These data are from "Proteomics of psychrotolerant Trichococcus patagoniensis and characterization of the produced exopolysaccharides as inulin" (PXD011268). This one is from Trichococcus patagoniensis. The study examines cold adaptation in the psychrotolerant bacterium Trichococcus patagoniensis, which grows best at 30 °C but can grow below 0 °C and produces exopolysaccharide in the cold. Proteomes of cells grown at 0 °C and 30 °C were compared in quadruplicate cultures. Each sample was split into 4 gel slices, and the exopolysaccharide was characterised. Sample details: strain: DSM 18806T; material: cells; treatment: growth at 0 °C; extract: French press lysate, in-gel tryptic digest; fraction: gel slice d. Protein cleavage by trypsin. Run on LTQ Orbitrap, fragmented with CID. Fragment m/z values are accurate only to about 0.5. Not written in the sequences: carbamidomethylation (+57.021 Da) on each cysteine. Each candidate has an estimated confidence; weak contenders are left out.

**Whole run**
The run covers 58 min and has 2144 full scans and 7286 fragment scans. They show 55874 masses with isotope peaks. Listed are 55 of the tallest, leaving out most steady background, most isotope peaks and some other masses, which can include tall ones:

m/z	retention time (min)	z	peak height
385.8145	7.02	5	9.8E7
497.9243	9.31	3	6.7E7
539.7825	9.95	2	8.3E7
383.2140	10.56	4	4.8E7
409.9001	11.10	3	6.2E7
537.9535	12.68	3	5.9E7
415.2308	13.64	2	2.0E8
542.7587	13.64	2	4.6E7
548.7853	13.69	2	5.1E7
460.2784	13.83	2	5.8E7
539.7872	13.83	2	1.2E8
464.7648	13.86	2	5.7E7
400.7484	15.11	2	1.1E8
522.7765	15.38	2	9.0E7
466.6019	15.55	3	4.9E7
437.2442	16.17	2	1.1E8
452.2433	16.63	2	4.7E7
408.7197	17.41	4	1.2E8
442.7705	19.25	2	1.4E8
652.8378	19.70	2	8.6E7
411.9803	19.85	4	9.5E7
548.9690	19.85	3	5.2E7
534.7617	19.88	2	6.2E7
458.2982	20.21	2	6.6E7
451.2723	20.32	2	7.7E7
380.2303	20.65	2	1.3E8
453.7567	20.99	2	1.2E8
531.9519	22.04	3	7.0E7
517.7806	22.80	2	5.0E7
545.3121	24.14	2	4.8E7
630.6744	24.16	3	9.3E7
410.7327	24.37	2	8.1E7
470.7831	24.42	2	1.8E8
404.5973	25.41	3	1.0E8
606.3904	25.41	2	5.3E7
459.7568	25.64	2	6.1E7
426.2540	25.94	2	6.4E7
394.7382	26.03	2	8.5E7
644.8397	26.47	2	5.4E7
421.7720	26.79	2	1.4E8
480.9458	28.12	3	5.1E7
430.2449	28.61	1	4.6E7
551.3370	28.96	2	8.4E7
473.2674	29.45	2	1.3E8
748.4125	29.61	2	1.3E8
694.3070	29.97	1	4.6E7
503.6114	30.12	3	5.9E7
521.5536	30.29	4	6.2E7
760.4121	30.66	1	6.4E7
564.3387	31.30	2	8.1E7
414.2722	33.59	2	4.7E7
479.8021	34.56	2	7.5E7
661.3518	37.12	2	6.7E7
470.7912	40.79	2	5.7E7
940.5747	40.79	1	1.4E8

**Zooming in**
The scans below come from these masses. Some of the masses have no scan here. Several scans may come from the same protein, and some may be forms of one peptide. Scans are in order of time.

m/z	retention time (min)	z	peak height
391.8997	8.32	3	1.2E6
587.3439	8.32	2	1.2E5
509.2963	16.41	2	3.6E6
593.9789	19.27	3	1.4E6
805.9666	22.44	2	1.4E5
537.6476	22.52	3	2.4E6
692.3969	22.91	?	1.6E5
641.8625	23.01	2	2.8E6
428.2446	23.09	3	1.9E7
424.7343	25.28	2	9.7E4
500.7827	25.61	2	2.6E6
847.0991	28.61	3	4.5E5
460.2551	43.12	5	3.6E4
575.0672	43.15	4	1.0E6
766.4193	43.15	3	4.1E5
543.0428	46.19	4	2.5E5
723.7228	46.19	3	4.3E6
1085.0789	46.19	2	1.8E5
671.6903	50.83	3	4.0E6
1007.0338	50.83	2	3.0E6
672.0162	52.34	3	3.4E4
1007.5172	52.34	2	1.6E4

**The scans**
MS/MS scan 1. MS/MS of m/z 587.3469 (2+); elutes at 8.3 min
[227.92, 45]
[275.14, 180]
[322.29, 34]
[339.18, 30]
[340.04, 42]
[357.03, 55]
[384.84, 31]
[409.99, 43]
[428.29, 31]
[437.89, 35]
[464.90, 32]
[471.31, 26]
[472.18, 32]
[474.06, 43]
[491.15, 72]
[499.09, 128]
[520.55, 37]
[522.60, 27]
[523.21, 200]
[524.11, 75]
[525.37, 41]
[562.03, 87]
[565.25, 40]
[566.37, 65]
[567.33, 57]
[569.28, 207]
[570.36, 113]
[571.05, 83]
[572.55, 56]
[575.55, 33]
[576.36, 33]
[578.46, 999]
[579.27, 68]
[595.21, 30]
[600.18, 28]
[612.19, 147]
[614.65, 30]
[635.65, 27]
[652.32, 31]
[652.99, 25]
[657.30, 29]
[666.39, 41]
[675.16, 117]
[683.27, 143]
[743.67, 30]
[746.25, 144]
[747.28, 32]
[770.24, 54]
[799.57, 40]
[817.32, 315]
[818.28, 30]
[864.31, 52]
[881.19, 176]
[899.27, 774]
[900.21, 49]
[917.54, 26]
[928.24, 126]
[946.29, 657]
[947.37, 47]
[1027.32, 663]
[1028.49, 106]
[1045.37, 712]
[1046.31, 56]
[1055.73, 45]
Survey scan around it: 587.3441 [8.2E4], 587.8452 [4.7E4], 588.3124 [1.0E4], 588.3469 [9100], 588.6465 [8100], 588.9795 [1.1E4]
Assignment: KVEAALASEKK
Match probability: 0.99
From: Small ribosomal subunit protein uS19 (rpsS, A0A2T5IP91)
Peak identities:
[227.92, 45] b2
[275.14, 180] y2
[322.29, 34] ?
[339.18, 30] ?
[340.04, 42] b3-NH3
[357.03, 55] b3
[384.84, 31] ?
[409.99, 43] b4-H2O
[428.29, 31] ?
[437.89, 35] ?
[464.90, 32] ?
[471.31, 26] ?
[472.18, 32] ?
[474.06, 43] ?
[491.15, 72] y4
[499.09, 128] b5
[520.55, 37] ?
[522.60, 27] ?
[523.21, 200] y10++
[524.11, 75] ?
[525.37, 41] ?
[562.03, 87] y5
[565.25, 40] ?
[566.37, 65] ?
[567.33, 57] ?
[569.28, 207] ?
[570.36, 113] ?
[571.05, 83] ?
[572.55, 56] ?
[575.55, 33] ?
[576.36, 33] ?
[578.46, 999] parent-H2O++
[579.27, 68] ?
[595.21, 30] b6-NH3
[600.18, 28] ?
[612.19, 147] b6
[614.65, 30] ?
[635.65, 27] ?
[652.32, 31] ?
[652.99, 25] ?
[657.30, 29] y6-H2O
[666.39, 41] ?
[675.16, 117] y6
[683.27, 143] b7
[743.67, 30] ?
[746.25, 144] y7
[747.28, 32] y7 isotope
[770.24, 54] b8
[799.57, 40] ?
[817.32, 315] y8
[818.28, 30] y8 isotope
[864.31, 52] ?
[881.19, 176] b9-H2O
[899.27, 774] b9
[900.21, 49] b9 isotope
[917.54, 26] ?
[928.24, 126] y9-H2O
[946.29, 657] y9
[947.37, 47] y9 isotope
[1027.32, 663] b10
[1028.49, 106] b10 isotope
[1045.37, 712] y10
[1046.31, 56] y10 isotope
[1055.73, 45] ?

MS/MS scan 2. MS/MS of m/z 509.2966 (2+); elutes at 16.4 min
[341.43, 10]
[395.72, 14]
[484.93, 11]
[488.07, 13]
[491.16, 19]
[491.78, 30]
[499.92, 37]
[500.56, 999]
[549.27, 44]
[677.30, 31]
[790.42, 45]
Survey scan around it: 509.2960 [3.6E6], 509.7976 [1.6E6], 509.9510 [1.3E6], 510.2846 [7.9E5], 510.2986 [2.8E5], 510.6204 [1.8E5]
Assignment: QVIKTWSR
Match probability: 0.90
From: Small ribosomal subunit protein uS19 (rpsS, A0A2T5IP91)
Peak identities:
[341.43, 10] ?
[395.72, 14] ?
[484.93, 11] ?
[488.07, 13] ?
[491.16, 19] ?
[491.78, 30] ?
[499.92, 37] ?
[500.56, 999] parent-H2O++
[549.27, 44] y4
[677.30, 31] y5
[790.42, 45] y6

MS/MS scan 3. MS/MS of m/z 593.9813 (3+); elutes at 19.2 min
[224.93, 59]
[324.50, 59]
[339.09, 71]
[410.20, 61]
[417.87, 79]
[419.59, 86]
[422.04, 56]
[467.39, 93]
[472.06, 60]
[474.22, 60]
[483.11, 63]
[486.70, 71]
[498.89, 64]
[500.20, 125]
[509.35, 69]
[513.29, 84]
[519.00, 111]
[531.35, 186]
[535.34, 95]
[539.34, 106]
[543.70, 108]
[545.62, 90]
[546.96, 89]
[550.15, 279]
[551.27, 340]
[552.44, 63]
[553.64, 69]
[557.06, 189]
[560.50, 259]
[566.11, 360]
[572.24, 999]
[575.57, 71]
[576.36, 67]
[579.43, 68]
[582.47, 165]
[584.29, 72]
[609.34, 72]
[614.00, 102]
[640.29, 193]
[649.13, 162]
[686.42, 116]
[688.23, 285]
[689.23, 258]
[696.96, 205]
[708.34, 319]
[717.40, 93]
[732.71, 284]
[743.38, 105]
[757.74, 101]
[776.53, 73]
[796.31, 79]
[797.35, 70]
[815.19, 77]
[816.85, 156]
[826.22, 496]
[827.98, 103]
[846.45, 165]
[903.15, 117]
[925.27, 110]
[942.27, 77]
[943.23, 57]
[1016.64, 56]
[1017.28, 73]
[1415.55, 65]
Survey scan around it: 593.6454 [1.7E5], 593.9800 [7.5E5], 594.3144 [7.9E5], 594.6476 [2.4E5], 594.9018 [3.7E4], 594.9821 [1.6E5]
Assignment: ARGVEFGEGNIVKQM[+15.9949]K selected as M+1
Match probability: 0.85
From: Energy-coupling factor transporter transmembrane protein EcfT (ecfT, A0A2T5IHJ6)
Peak identities:
[224.93, 59] ?
[324.50, 59] ?
[339.09, 71] ?
[410.20, 61] ?
[417.87, 79] ?
[419.59, 86] ?
[422.04, 56] y3
[467.39, 93] y8++
[472.06, 60] ?
[474.22, 60] ?
[483.11, 63] ?
[486.70, 71] ?
[498.89, 64] y13+++
[500.20, 125] b10-H2O++
[509.35, 69] b10++
[513.29, 84] b5
[519.00, 111] ?
[531.35, 186] ?
[535.34, 95] ?
[539.34, 106] ?
[543.70, 108] ?
[545.62, 90] ?
[546.96, 89] ?
[550.15, 279] y4
[551.27, 340] y10-H2O++
[552.44, 63] ?
[553.64, 69] ?
[557.06, 189] b11-NH3++ or b11-H2O++
[560.50, 259] y10++
[566.11, 360] b11++
[572.24, 999] ?
[575.57, 71] ?
[576.36, 67] ?
[579.43, 68] ?
[582.47, 165] ?
[584.29, 72] ?
[609.34, 72] ?
[614.00, 102] ?
[640.29, 193] ?
[649.13, 162] y5
[686.42, 116] ?
[688.23, 285] ?
[689.23, 258] ?
[696.96, 205] ?
[708.34, 319] ?
[717.40, 93] b7
[732.71, 284] ?
[743.38, 105] b14++
[757.74, 101] ?
[776.53, 73] y14++
[796.31, 79] ?
[797.35, 70] ?
[815.19, 77] ?
[816.85, 156] b15++
[826.22, 496] ?
[827.98, 103] ?
[846.45, 165] b8
[903.15, 117] b9
[925.27, 110] ?
[942.27, 77] ?
[943.23, 57] ?
[1016.64, 56] ?
[1017.28, 73] b10
[1415.55, 65] ?

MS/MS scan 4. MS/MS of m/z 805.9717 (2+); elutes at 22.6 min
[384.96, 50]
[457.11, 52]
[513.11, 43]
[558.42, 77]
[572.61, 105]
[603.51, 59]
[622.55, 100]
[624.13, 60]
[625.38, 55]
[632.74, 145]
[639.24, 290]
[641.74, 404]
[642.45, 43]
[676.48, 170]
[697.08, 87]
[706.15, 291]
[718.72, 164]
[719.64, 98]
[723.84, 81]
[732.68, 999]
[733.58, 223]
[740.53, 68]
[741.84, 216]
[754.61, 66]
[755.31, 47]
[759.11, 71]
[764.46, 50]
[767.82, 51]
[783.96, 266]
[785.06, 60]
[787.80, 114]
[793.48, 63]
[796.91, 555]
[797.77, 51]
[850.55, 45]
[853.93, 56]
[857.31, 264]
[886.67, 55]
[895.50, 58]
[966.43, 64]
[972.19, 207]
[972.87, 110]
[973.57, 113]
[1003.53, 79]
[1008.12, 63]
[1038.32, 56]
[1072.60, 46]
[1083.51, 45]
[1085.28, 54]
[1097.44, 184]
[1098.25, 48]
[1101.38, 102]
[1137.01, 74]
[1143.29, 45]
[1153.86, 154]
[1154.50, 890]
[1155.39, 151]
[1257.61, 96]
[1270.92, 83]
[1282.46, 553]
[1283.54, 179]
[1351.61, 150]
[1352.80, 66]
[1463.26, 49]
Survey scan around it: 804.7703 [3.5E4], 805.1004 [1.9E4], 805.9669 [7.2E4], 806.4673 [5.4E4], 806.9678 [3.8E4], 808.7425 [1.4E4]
Assignment: SLKKGPFVDEHLIK
Match probability: 0.99
From: Small ribosomal subunit protein uS19 (rpsS, A0A2T5IP91)
Peak identities:
[384.96, 50] ?
[457.11, 52] b4
[513.11, 43] ?
[558.42, 77] ?
[572.61, 105] ?
[603.51, 59] ?
[622.55, 100] ?
[624.13, 60] ?
[625.38, 55] ?
[632.74, 145] y11-H2O++
[639.24, 290] y5
[641.74, 404] y11++
[642.45, 43] ?
[676.48, 170] b12++
[697.08, 87] ?
[706.15, 291] y12++
[718.72, 164] ?
[719.64, 98] ?
[723.84, 81] ?
[732.68, 999] b13++
[733.58, 223] ?
[740.53, 68] ?
[741.84, 216] ?
[754.61, 66] ?
[755.31, 47] ?
[759.11, 71] ?
[764.46, 50] ?
[767.82, 51] ?
[783.96, 266] ?
[785.06, 60] ?
[787.80, 114] ?
[793.48, 63] ?
[796.91, 555] parent-H2O++
[797.77, 51] ?
[850.55, 45] ?
[853.93, 56] ?
[857.31, 264] b8
[886.67, 55] ?
[895.50, 58] ?
[966.43, 64] ?
[972.19, 207] b9
[972.87, 110] ?
[973.57, 113] ?
[1003.53, 79] ?
[1008.12, 63] ?
[1038.32, 56] ?
[1072.60, 46] ?
[1083.51, 45] b10-H2O
[1085.28, 54] ?
[1097.44, 184] y9
[1098.25, 48] y9 isotope
[1101.38, 102] b10
[1137.01, 74] ?
[1143.29, 45] ?
[1153.86, 154] ?
[1154.50, 890] y10
[1155.39, 151] y10 isotope
[1257.61, 96] ?
[1270.92, 83] ?
[1282.46, 553] y11
[1283.54, 179] y11 isotope
[1351.61, 150] b12
[1352.80, 66] b12 isotope
[1463.26, 49] ?

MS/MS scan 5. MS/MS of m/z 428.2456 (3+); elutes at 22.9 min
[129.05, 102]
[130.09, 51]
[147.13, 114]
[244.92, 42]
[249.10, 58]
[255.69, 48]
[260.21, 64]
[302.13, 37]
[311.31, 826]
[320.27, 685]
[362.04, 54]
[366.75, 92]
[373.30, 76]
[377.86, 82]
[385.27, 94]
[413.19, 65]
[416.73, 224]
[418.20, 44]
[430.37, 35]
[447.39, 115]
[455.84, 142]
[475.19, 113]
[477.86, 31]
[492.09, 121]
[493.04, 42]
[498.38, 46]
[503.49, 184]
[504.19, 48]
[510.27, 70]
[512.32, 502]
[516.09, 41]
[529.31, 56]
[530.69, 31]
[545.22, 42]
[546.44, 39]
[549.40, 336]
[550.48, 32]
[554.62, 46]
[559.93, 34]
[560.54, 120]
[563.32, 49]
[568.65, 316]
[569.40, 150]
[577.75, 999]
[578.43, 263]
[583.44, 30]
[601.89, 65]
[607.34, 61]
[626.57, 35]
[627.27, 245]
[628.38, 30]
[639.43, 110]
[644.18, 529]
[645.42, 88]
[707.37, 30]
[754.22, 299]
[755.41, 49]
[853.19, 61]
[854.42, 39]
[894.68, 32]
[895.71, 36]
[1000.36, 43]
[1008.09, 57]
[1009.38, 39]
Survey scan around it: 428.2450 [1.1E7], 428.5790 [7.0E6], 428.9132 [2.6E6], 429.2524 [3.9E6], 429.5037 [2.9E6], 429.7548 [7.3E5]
Relative to scan 4, this peptide measures about 328.21 Da lighter. The peaks in common include that scan's y5. Shifted by that mass, divided by the ion's charge: scan 4's b8 to 529.31 (b5 here), b9 to 644.18 (b6 here), b12++ to 512.32 (b9++ here), b13++ to 568.65 (b10++ here).
Assignment: KGPFVDEHLIK
Match probability: 0.99
From: Small ribosomal subunit protein uS19 (rpsS, A0A2T5IP91)
Peak identities:
[129.05, 102] y1-H2O
[130.09, 51] ?
[147.13, 114] y1
[244.92, 42] ?
[249.10, 58] ?
[255.69, 48] ?
[260.21, 64] y2
[302.13, 37] ?
[311.31, 826] y5-H2O++
[320.27, 685] y5++
[362.04, 54] ?
[366.75, 92] y9+++
[373.30, 76] y3
[377.86, 82] y6++
[385.27, 94] ?
[413.19, 65] b4-NH3
[416.73, 224] ?
[418.20, 44] ?
[430.37, 35] b4
[447.39, 115] ?
[455.84, 142] b8++
[475.19, 113] ?
[477.86, 31] ?
[492.09, 121] ?
[493.04, 42] ?
[498.38, 46] ?
[503.49, 184] b9-H2O++
[504.19, 48] ?
[510.27, 70] y4
[512.32, 502] b9++
[516.09, 41] ?
[529.31, 56] b5
[530.69, 31] ?
[545.22, 42] ?
[546.44, 39] ?
[549.40, 336] y9++
[550.48, 32] ?
[554.62, 46] ?
[559.93, 34] ?
[560.54, 120] ?
[563.32, 49] ?
[568.65, 316] b10++
[569.40, 150] ?
[577.75, 999] y10++
[578.43, 263] ?
[583.44, 30] ?
[601.89, 65] ?
[607.34, 61] ?
[626.57, 35] ?
[627.27, 245] b6-NH3
[628.38, 30] b6-NH3 isotope
[639.43, 110] y5
[644.18, 529] b6
[645.42, 88] ?
[707.37, 30] ?
[754.22, 299] y6
[755.41, 49] ?
[853.19, 61] ?
[854.42, 39] ?
[894.68, 32] ?
[895.71, 36] ?
[1000.36, 43] y8
[1008.09, 57] ?
[1009.38, 39] ?

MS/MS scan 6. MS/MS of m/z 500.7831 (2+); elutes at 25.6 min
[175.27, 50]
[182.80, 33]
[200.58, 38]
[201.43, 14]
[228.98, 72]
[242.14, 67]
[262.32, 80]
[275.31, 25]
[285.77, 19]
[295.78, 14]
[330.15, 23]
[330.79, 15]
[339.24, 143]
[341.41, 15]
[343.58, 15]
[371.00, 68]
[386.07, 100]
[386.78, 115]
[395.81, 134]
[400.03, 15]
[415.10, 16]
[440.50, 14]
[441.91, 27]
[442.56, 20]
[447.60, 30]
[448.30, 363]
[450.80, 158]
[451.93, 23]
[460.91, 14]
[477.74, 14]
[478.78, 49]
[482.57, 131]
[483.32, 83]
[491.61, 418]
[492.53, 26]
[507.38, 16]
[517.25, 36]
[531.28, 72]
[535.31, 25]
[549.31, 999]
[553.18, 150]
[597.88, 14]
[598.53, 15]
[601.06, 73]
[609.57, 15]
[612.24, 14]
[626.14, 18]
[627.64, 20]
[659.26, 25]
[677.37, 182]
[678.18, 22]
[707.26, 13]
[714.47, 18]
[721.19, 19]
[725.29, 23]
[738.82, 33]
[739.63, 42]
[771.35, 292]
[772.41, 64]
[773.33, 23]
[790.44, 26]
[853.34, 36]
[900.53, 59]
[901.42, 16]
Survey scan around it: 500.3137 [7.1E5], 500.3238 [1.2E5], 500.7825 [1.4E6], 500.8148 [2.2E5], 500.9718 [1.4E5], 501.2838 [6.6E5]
Compared with scan 2, the neutral mass is about 17.03 Da lighter. Recurring here: scan 2's y4, y5 and y6.
Assignment: [-17.0265]-QVIKTWSR
Match probability: 0.99
From: Small ribosomal subunit protein uS19 (rpsS, A0A2T5IP91)
Peak identities:
[175.27, 50] y1
[182.80, 33] ?
[200.58, 38] ?
[201.43, 14] ?
[228.98, 72] ?
[242.14, 67] ?
[262.32, 80] y2
[275.31, 25] y4++
[285.77, 19] ?
[295.78, 14] ?
[330.15, 23] ?
[330.79, 15] ?
[339.24, 143] y5++
[341.41, 15] ?
[343.58, 15] ?
[371.00, 68] ?
[386.07, 100] ?
[386.78, 115] y6-H2O++
[395.81, 134] y6++
[400.03, 15] ?
[415.10, 16] ?
[440.50, 14] ?
[441.91, 27] ?
[442.56, 20] ?
[447.60, 30] ?
[448.30, 363] y3
[450.80, 158] ?
[451.93, 23] ?
[460.91, 14] ?
[477.74, 14] ?
[478.78, 49] ?
[482.57, 131] ?
[483.32, 83] ?
[491.61, 418] parent-H2O++
[492.53, 26] ?
[507.38, 16] ?
[517.25, 36] ?
[531.28, 72] y4-H2O
[535.31, 25] b5-H2O
[549.31, 999] y4
[553.18, 150] b5
[597.88, 14] ?
[598.53, 15] ?
[601.06, 73] ?
[609.57, 15] ?
[612.24, 14] ?
[626.14, 18] ?
[627.64, 20] ?
[659.26, 25] ?
[677.37, 182] y5
[678.18, 22] y5 isotope
[707.26, 13] ?
[714.47, 18] ?
[721.19, 19] ?
[725.29, 23] ?
[738.82, 33] ?
[739.63, 42] b6
[771.35, 292] ?
[772.41, 64] ?
[773.33, 23] ?
[790.44, 26] y6
[853.34, 36] ?
[900.53, 59] ?
[901.42, 16] ?

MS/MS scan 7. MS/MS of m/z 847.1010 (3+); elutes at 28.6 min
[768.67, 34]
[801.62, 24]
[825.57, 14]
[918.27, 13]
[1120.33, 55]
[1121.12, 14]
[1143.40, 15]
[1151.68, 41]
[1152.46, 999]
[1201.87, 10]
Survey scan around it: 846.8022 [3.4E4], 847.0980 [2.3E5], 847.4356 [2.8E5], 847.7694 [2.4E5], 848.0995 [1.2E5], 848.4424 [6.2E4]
Assignment: HVPVYIQEDM[+15.9949]VGHKLGEFAPTR
Match probability: 0.60
From: Small ribosomal subunit protein uS19 (rpsS, A0A2T5IP91), if the peptide is right
Peak identities:
[768.67, 34] y20+++
[801.62, 24] y21+++
[825.57, 14] ?
[918.27, 13] ?
[1120.33, 55] ?
[1121.12, 14] ?
[1143.40, 15] ?
[1151.68, 41] ?
[1152.46, 999] y20++
[1201.87, 10] ?

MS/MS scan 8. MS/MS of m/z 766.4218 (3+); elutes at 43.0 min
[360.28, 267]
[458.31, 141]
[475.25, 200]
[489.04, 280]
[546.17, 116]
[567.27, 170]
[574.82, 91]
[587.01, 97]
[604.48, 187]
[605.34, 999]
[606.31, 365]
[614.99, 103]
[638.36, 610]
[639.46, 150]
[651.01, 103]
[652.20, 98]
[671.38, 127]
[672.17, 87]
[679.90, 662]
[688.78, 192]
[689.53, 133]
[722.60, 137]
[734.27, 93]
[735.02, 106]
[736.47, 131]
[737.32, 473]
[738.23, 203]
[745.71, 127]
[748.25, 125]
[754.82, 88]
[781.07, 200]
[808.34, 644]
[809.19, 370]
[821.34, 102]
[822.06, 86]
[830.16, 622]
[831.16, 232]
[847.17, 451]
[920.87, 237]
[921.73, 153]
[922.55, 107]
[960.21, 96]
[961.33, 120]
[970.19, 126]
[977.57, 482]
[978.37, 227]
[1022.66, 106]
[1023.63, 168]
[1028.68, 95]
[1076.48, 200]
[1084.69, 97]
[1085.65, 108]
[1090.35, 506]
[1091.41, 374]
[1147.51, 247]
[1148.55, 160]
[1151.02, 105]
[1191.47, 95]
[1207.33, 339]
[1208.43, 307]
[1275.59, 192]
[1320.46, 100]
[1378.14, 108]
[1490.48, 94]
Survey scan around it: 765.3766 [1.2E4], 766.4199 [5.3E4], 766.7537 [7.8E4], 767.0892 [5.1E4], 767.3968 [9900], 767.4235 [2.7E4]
Assignment: RSTIFPQFIGQTIAVYDGRK
Match probability: 0.99
From: Small ribosomal subunit protein uS19 (rpsS, A0A2T5IP91)
Peak identities:
[360.28, 267] y3
[458.31, 141] b4
[475.25, 200] y4
[489.04, 280] ?
[546.17, 116] ?
[567.27, 170] ?
[574.82, 91] ?
[587.01, 97] ?
[604.48, 187] y11++
[605.34, 999] b5
[606.31, 365] b5 isotope
[614.99, 103] ?
[638.36, 610] y5 or b11++
[639.46, 150] ?
[651.01, 103] ?
[652.20, 98] ?
[671.38, 127] ?
[672.17, 87] ?
[679.90, 662] ?
[688.78, 192] b12++
[689.53, 133] ?
[722.60, 137] ?
[734.27, 93] y13++
[735.02, 106] ?
[736.47, 131] b13-H2O++
[737.32, 473] y6
[738.23, 203] y6 isotope
[745.71, 127] b13++
[748.25, 125] ?
[754.82, 88] ?
[781.07, 200] b14++
[808.34, 644] y7
[809.19, 370] y7 isotope
[821.34, 102] ?
[822.06, 86] ?
[830.16, 622] b15++ or b7
[831.16, 232] ?
[847.17, 451] y15++
[920.87, 237] y16++
[921.73, 153] ?
[922.55, 107] ?
[960.21, 96] ?
[961.33, 120] ?
[970.19, 126] ?
[977.57, 482] ?
[978.37, 227] ?
[1022.66, 106] y9
[1023.63, 168] ?
[1028.68, 95] ?
[1076.48, 200] b19++
[1084.69, 97] ?
[1085.65, 108] ?
[1090.35, 506] b9
[1091.41, 374] b9 isotope
[1147.51, 247] b10
[1148.55, 160] b10 isotope
[1151.02, 105] ?
[1191.47, 95] ?
[1207.33, 339] y11
[1208.43, 307] y11 isotope
[1275.59, 192] b11
[1320.46, 100] ?
[1378.14, 108] ?
[1490.48, 94] ?

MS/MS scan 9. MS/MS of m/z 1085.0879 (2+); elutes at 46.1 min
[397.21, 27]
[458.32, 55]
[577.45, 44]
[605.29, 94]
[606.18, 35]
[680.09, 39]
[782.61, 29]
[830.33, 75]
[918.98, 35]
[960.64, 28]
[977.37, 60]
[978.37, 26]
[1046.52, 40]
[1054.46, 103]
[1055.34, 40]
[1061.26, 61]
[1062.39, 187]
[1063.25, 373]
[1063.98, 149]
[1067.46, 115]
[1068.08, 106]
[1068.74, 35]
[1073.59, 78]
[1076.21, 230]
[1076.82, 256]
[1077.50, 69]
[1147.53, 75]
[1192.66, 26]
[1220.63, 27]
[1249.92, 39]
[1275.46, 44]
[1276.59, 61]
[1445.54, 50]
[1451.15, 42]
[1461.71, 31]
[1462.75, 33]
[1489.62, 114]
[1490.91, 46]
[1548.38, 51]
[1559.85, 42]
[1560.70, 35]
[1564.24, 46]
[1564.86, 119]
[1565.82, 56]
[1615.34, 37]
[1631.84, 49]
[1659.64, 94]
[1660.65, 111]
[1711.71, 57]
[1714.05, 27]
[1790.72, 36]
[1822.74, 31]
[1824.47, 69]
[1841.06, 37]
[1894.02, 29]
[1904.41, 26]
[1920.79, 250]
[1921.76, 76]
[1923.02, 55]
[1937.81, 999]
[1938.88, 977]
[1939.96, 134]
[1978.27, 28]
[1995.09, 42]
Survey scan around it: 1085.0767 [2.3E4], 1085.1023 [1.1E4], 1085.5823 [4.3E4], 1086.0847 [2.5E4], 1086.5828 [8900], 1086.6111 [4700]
Relative to scan 8, this peptide measures about 128.08 Da lighter. The peaks in common include scan 8's b4, b5, b10 and b11. Shifted by that mass: scan 8's y7 to 680.09 (y6 here).
Assignment: RSTIFPQFIGQTIAVYDGR
Match probability: 0.99
From: Small ribosomal subunit protein uS19 (rpsS, A0A2T5IP91)
Peak identities:
[397.21, 27] ?
[458.32, 55] b4
[577.45, 44] ?
[605.29, 94] b5
[606.18, 35] b5 isotope
[680.09, 39] y6
[782.61, 29] ?
[830.33, 75] b7
[918.98, 35] ?
[960.64, 28] ?
[977.37, 60] b8
[978.37, 26] b8 isotope
[1046.52, 40] ?
[1054.46, 103] ?
[1055.34, 40] ?
[1061.26, 61] y10-H2O
[1062.39, 187] y10-NH3 or a9
[1063.25, 373] ?
[1063.98, 149] ?
[1067.46, 115] ?
[1068.08, 106] ?
[1068.74, 35] ?
[1073.59, 78] b9-NH3
[1076.21, 230] parent-H2O++
[1076.82, 256] parent-NH3++
[1077.50, 69] ?
[1147.53, 75] b10
[1192.66, 26] y11
[1220.63, 27] ?
[1249.92, 39] ?
[1275.46, 44] b11
[1276.59, 61] ?
[1445.54, 50] ?
[1451.15, 42] ?
[1461.71, 31] a13
[1462.75, 33] ?
[1489.62, 114] b13
[1490.91, 46] ?
[1548.38, 51] ?
[1559.85, 42] ?
[1560.70, 35] ?
[1564.24, 46] ?
[1564.86, 119] y14
[1565.82, 56] y14 isotope
[1615.34, 37] ?
[1631.84, 49] a15
[1659.64, 94] b15
[1660.65, 111] b15 isotope
[1711.71, 57] y15
[1714.05, 27] ?
[1790.72, 36] ?
[1822.74, 31] b16
[1824.47, 69] ?
[1841.06, 37] ?
[1894.02, 29] ?
[1904.41, 26] ?
[1920.79, 250] b17-NH3
[1921.76, 76] b17-NH3 isotope
[1923.02, 55] ?
[1937.81, 999] b17
[1938.88, 977] b17 isotope
[1939.96, 134] ?
[1978.27, 28] ?
[1995.09, 42] ?

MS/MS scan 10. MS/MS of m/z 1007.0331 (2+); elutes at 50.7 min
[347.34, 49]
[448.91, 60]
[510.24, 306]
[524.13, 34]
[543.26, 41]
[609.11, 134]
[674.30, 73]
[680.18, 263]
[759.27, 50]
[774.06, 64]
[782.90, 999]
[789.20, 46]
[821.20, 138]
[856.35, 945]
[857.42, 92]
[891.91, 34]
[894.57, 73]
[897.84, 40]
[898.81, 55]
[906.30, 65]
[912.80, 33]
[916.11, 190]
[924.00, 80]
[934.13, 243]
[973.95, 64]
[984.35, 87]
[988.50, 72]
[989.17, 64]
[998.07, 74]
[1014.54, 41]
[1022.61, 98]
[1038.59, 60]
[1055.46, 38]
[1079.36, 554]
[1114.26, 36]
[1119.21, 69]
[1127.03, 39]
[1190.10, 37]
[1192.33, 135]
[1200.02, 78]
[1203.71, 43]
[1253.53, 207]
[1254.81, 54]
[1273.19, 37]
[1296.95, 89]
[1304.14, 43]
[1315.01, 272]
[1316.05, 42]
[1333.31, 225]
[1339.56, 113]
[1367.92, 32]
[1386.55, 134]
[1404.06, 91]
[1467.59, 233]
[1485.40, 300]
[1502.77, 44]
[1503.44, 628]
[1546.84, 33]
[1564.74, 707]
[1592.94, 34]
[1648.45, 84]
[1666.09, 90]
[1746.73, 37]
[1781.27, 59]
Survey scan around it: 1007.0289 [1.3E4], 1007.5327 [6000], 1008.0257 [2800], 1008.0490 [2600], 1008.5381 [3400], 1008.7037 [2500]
Against scan 9, this peptide measures about 156.11 Da lighter. Recurring here: scan 9's y6, y11 and y14. Moved by the same mass: that scan's b5 to 448.91 (b4 here), b7 to 674.30 (b6 here), b8 to 821.20 (b7 here), b11 to 1119.21 (b10 here), b13 to 1333.31 (b12 here).
Assignment: STIFPQFIGQTIAVYDGR
Match probability: 0.99
From: Small ribosomal subunit protein uS19 (rpsS, A0A2T5IP91)
Peak identities:
[347.34, 49] ?
[448.91, 60] b4
[510.24, 306] y4
[524.13, 34] ?
[543.26, 41] ?
[609.11, 134] y5
[674.30, 73] b6
[680.18, 263] y6
[759.27, 50] ?
[774.06, 64] ?
[782.90, 999] y14++
[789.20, 46] ?
[821.20, 138] b7
[856.35, 945] y15++
[857.42, 92] ?
[891.91, 34] ?
[894.57, 73] ?
[897.84, 40] ?
[898.81, 55] ?
[906.30, 65] a8
[912.80, 33] y16++
[916.11, 190] b8-H2O
[924.00, 80] ?
[934.13, 243] b8
[973.95, 64] ?
[984.35, 87] ?
[988.50, 72] ?
[989.17, 64] ?
[998.07, 74] parent-H2O++
[1014.54, 41] ?
[1022.61, 98] y9
[1038.59, 60] ?
[1055.46, 38] ?
[1079.36, 554] y10
[1114.26, 36] ?
[1119.21, 69] b10
[1127.03, 39] ?
[1190.10, 37] ?
[1192.33, 135] y11
[1200.02, 78] ?
[1203.71, 43] ?
[1253.53, 207] ?
[1254.81, 54] ?
[1273.19, 37] ?
[1296.95, 89] ?
[1304.14, 43] ?
[1315.01, 272] ?
[1316.05, 42] ?
[1333.31, 225] b12
[1339.56, 113] y12
[1367.92, 32] ?
[1386.55, 134] b13-H2O
[1404.06, 91] ?
[1467.59, 233] y13
[1485.40, 300] ?
[1502.77, 44] ?
[1503.44, 628] b14
[1546.84, 33] ?
[1564.74, 707] y14
[1592.94, 34] ?
[1648.45, 84] ?
[1666.09, 90] ?
[1746.73, 37] ?
[1781.27, 59] ?

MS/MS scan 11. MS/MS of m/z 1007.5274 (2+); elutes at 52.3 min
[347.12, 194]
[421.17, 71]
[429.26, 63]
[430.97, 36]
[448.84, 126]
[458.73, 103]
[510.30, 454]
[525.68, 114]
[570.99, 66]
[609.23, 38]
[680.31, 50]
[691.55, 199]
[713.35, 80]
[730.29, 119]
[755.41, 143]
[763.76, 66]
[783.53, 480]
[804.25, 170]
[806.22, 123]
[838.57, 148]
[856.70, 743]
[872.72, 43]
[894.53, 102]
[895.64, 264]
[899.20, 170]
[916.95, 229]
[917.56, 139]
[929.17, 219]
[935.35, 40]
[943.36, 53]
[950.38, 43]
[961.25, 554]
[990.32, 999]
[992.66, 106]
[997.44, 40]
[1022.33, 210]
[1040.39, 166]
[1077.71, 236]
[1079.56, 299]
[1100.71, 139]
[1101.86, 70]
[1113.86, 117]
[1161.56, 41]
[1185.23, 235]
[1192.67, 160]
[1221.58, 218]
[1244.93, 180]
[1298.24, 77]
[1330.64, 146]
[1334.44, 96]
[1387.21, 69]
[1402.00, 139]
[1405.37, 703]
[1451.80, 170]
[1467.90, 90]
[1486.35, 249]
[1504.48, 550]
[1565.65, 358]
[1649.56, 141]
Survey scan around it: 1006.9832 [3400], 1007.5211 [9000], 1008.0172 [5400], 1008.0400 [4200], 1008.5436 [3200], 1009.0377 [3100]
Against scan 10, this peptide measures about 0.99 Da heavier. Shared peaks include that scan's y4, y5, y6, y9, y10, y11 and y15++.
Assignment: STIFPQ[+0.9840]FIGQTIAVYDGR
Match probability: 0.95
From: Small ribosomal subunit protein uS19 (rpsS, A0A2T5IP91)
Peak identities:
[347.12, 194] y3
[421.17, 71] a4
[429.26, 63] ?
[430.97, 36] b4-H2O
[448.84, 126] ?
[458.73, 103] ?
[510.30, 454] y4
[525.68, 114] ?
[570.99, 66] ?
[609.23, 38] y5
[680.31, 50] y6
[691.55, 199] ?
[713.35, 80] ?
[730.29, 119] ?
[755.41, 143] ?
[763.76, 66] ?
[783.53, 480] y14++
[804.25, 170] b7-H2O
[806.22, 123] ?
[838.57, 148] ?
[856.70, 743] y15++
[872.72, 43] ?
[894.53, 102] y8
[895.64, 264] ?
[899.20, 170] ?
[916.95, 229] ?
[917.56, 139] b8-H2O
[929.17, 219] ?
[935.35, 40] b8
[943.36, 53] ?
[950.38, 43] ?
[961.25, 554] ?
[990.32, 999] ?
[992.66, 106] b9
[997.44, 40] ?
[1022.33, 210] y9
[1040.39, 166] ?
[1077.71, 236] ?
[1079.56, 299] y10
[1100.71, 139] ?
[1101.86, 70] ?
[1113.86, 117] ?
[1161.56, 41] ?
[1185.23, 235] ?
[1192.67, 160] y11
[1221.58, 218] b11
[1244.93, 180] ?
[1298.24, 77] ?
[1330.64, 146] ?
[1334.44, 96] b12
[1387.21, 69] ?
[1402.00, 139] ?
[1405.37, 703] ?
[1451.80, 170] ?
[1467.90, 90] ?
[1486.35, 249] ?
[1504.48, 550] b14
[1565.65, 358] y14
[1649.56, 141] ?

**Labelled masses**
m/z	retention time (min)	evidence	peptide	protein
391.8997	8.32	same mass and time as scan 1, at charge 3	KVEAALASEKK	rpsS
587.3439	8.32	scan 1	KVEAALASEKK	rpsS
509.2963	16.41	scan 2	QVIKTWSR	rpsS
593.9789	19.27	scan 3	ARGVEFGEGNIVKQM[+15.9949]K selected as M+1	ecfT
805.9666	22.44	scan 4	SLKKGPFVDEHLIK	rpsS
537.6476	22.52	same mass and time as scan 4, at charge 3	SLKKGPFVDEHLIK	rpsS
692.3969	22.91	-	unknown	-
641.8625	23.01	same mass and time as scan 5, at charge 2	KGPFVDEHLIK	rpsS
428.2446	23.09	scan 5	KGPFVDEHLIK	rpsS
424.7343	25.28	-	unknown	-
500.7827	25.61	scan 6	[-17.0265]-QVIKTWSR	rpsS
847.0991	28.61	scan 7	HVPVYIQEDM[+15.9949]VGHKLGEFAPTR (uncertain)	rpsS, if the peptide is right
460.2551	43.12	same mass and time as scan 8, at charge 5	RSTIFPQFIGQTIAVYDGRK	rpsS
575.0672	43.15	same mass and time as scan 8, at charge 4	RSTIFPQFIGQTIAVYDGRK	rpsS
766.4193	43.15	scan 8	RSTIFPQFIGQTIAVYDGRK	rpsS
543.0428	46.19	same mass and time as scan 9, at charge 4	RSTIFPQFIGQTIAVYDGR	rpsS
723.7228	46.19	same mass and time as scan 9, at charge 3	RSTIFPQFIGQTIAVYDGR	rpsS
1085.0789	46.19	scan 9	RSTIFPQFIGQTIAVYDGR	rpsS
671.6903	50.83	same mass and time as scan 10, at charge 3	STIFPQFIGQTIAVYDGR	rpsS
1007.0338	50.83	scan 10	STIFPQFIGQTIAVYDGR	rpsS
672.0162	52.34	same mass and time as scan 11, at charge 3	STIFPQ[+0.9840]FIGQTIAVYDGR	rpsS
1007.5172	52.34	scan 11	STIFPQ[+0.9840]FIGQTIAVYDGR	rpsS

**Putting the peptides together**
- Scans 1, 2, 4, 5, 6, 8, 9, 10 and 11: 7 peptides of Small ribosomal subunit protein uS19 (rpsS, A0A2T5IP91). These scans cover residues 4-56 of its 93 residues. Scan 7 may belong here too.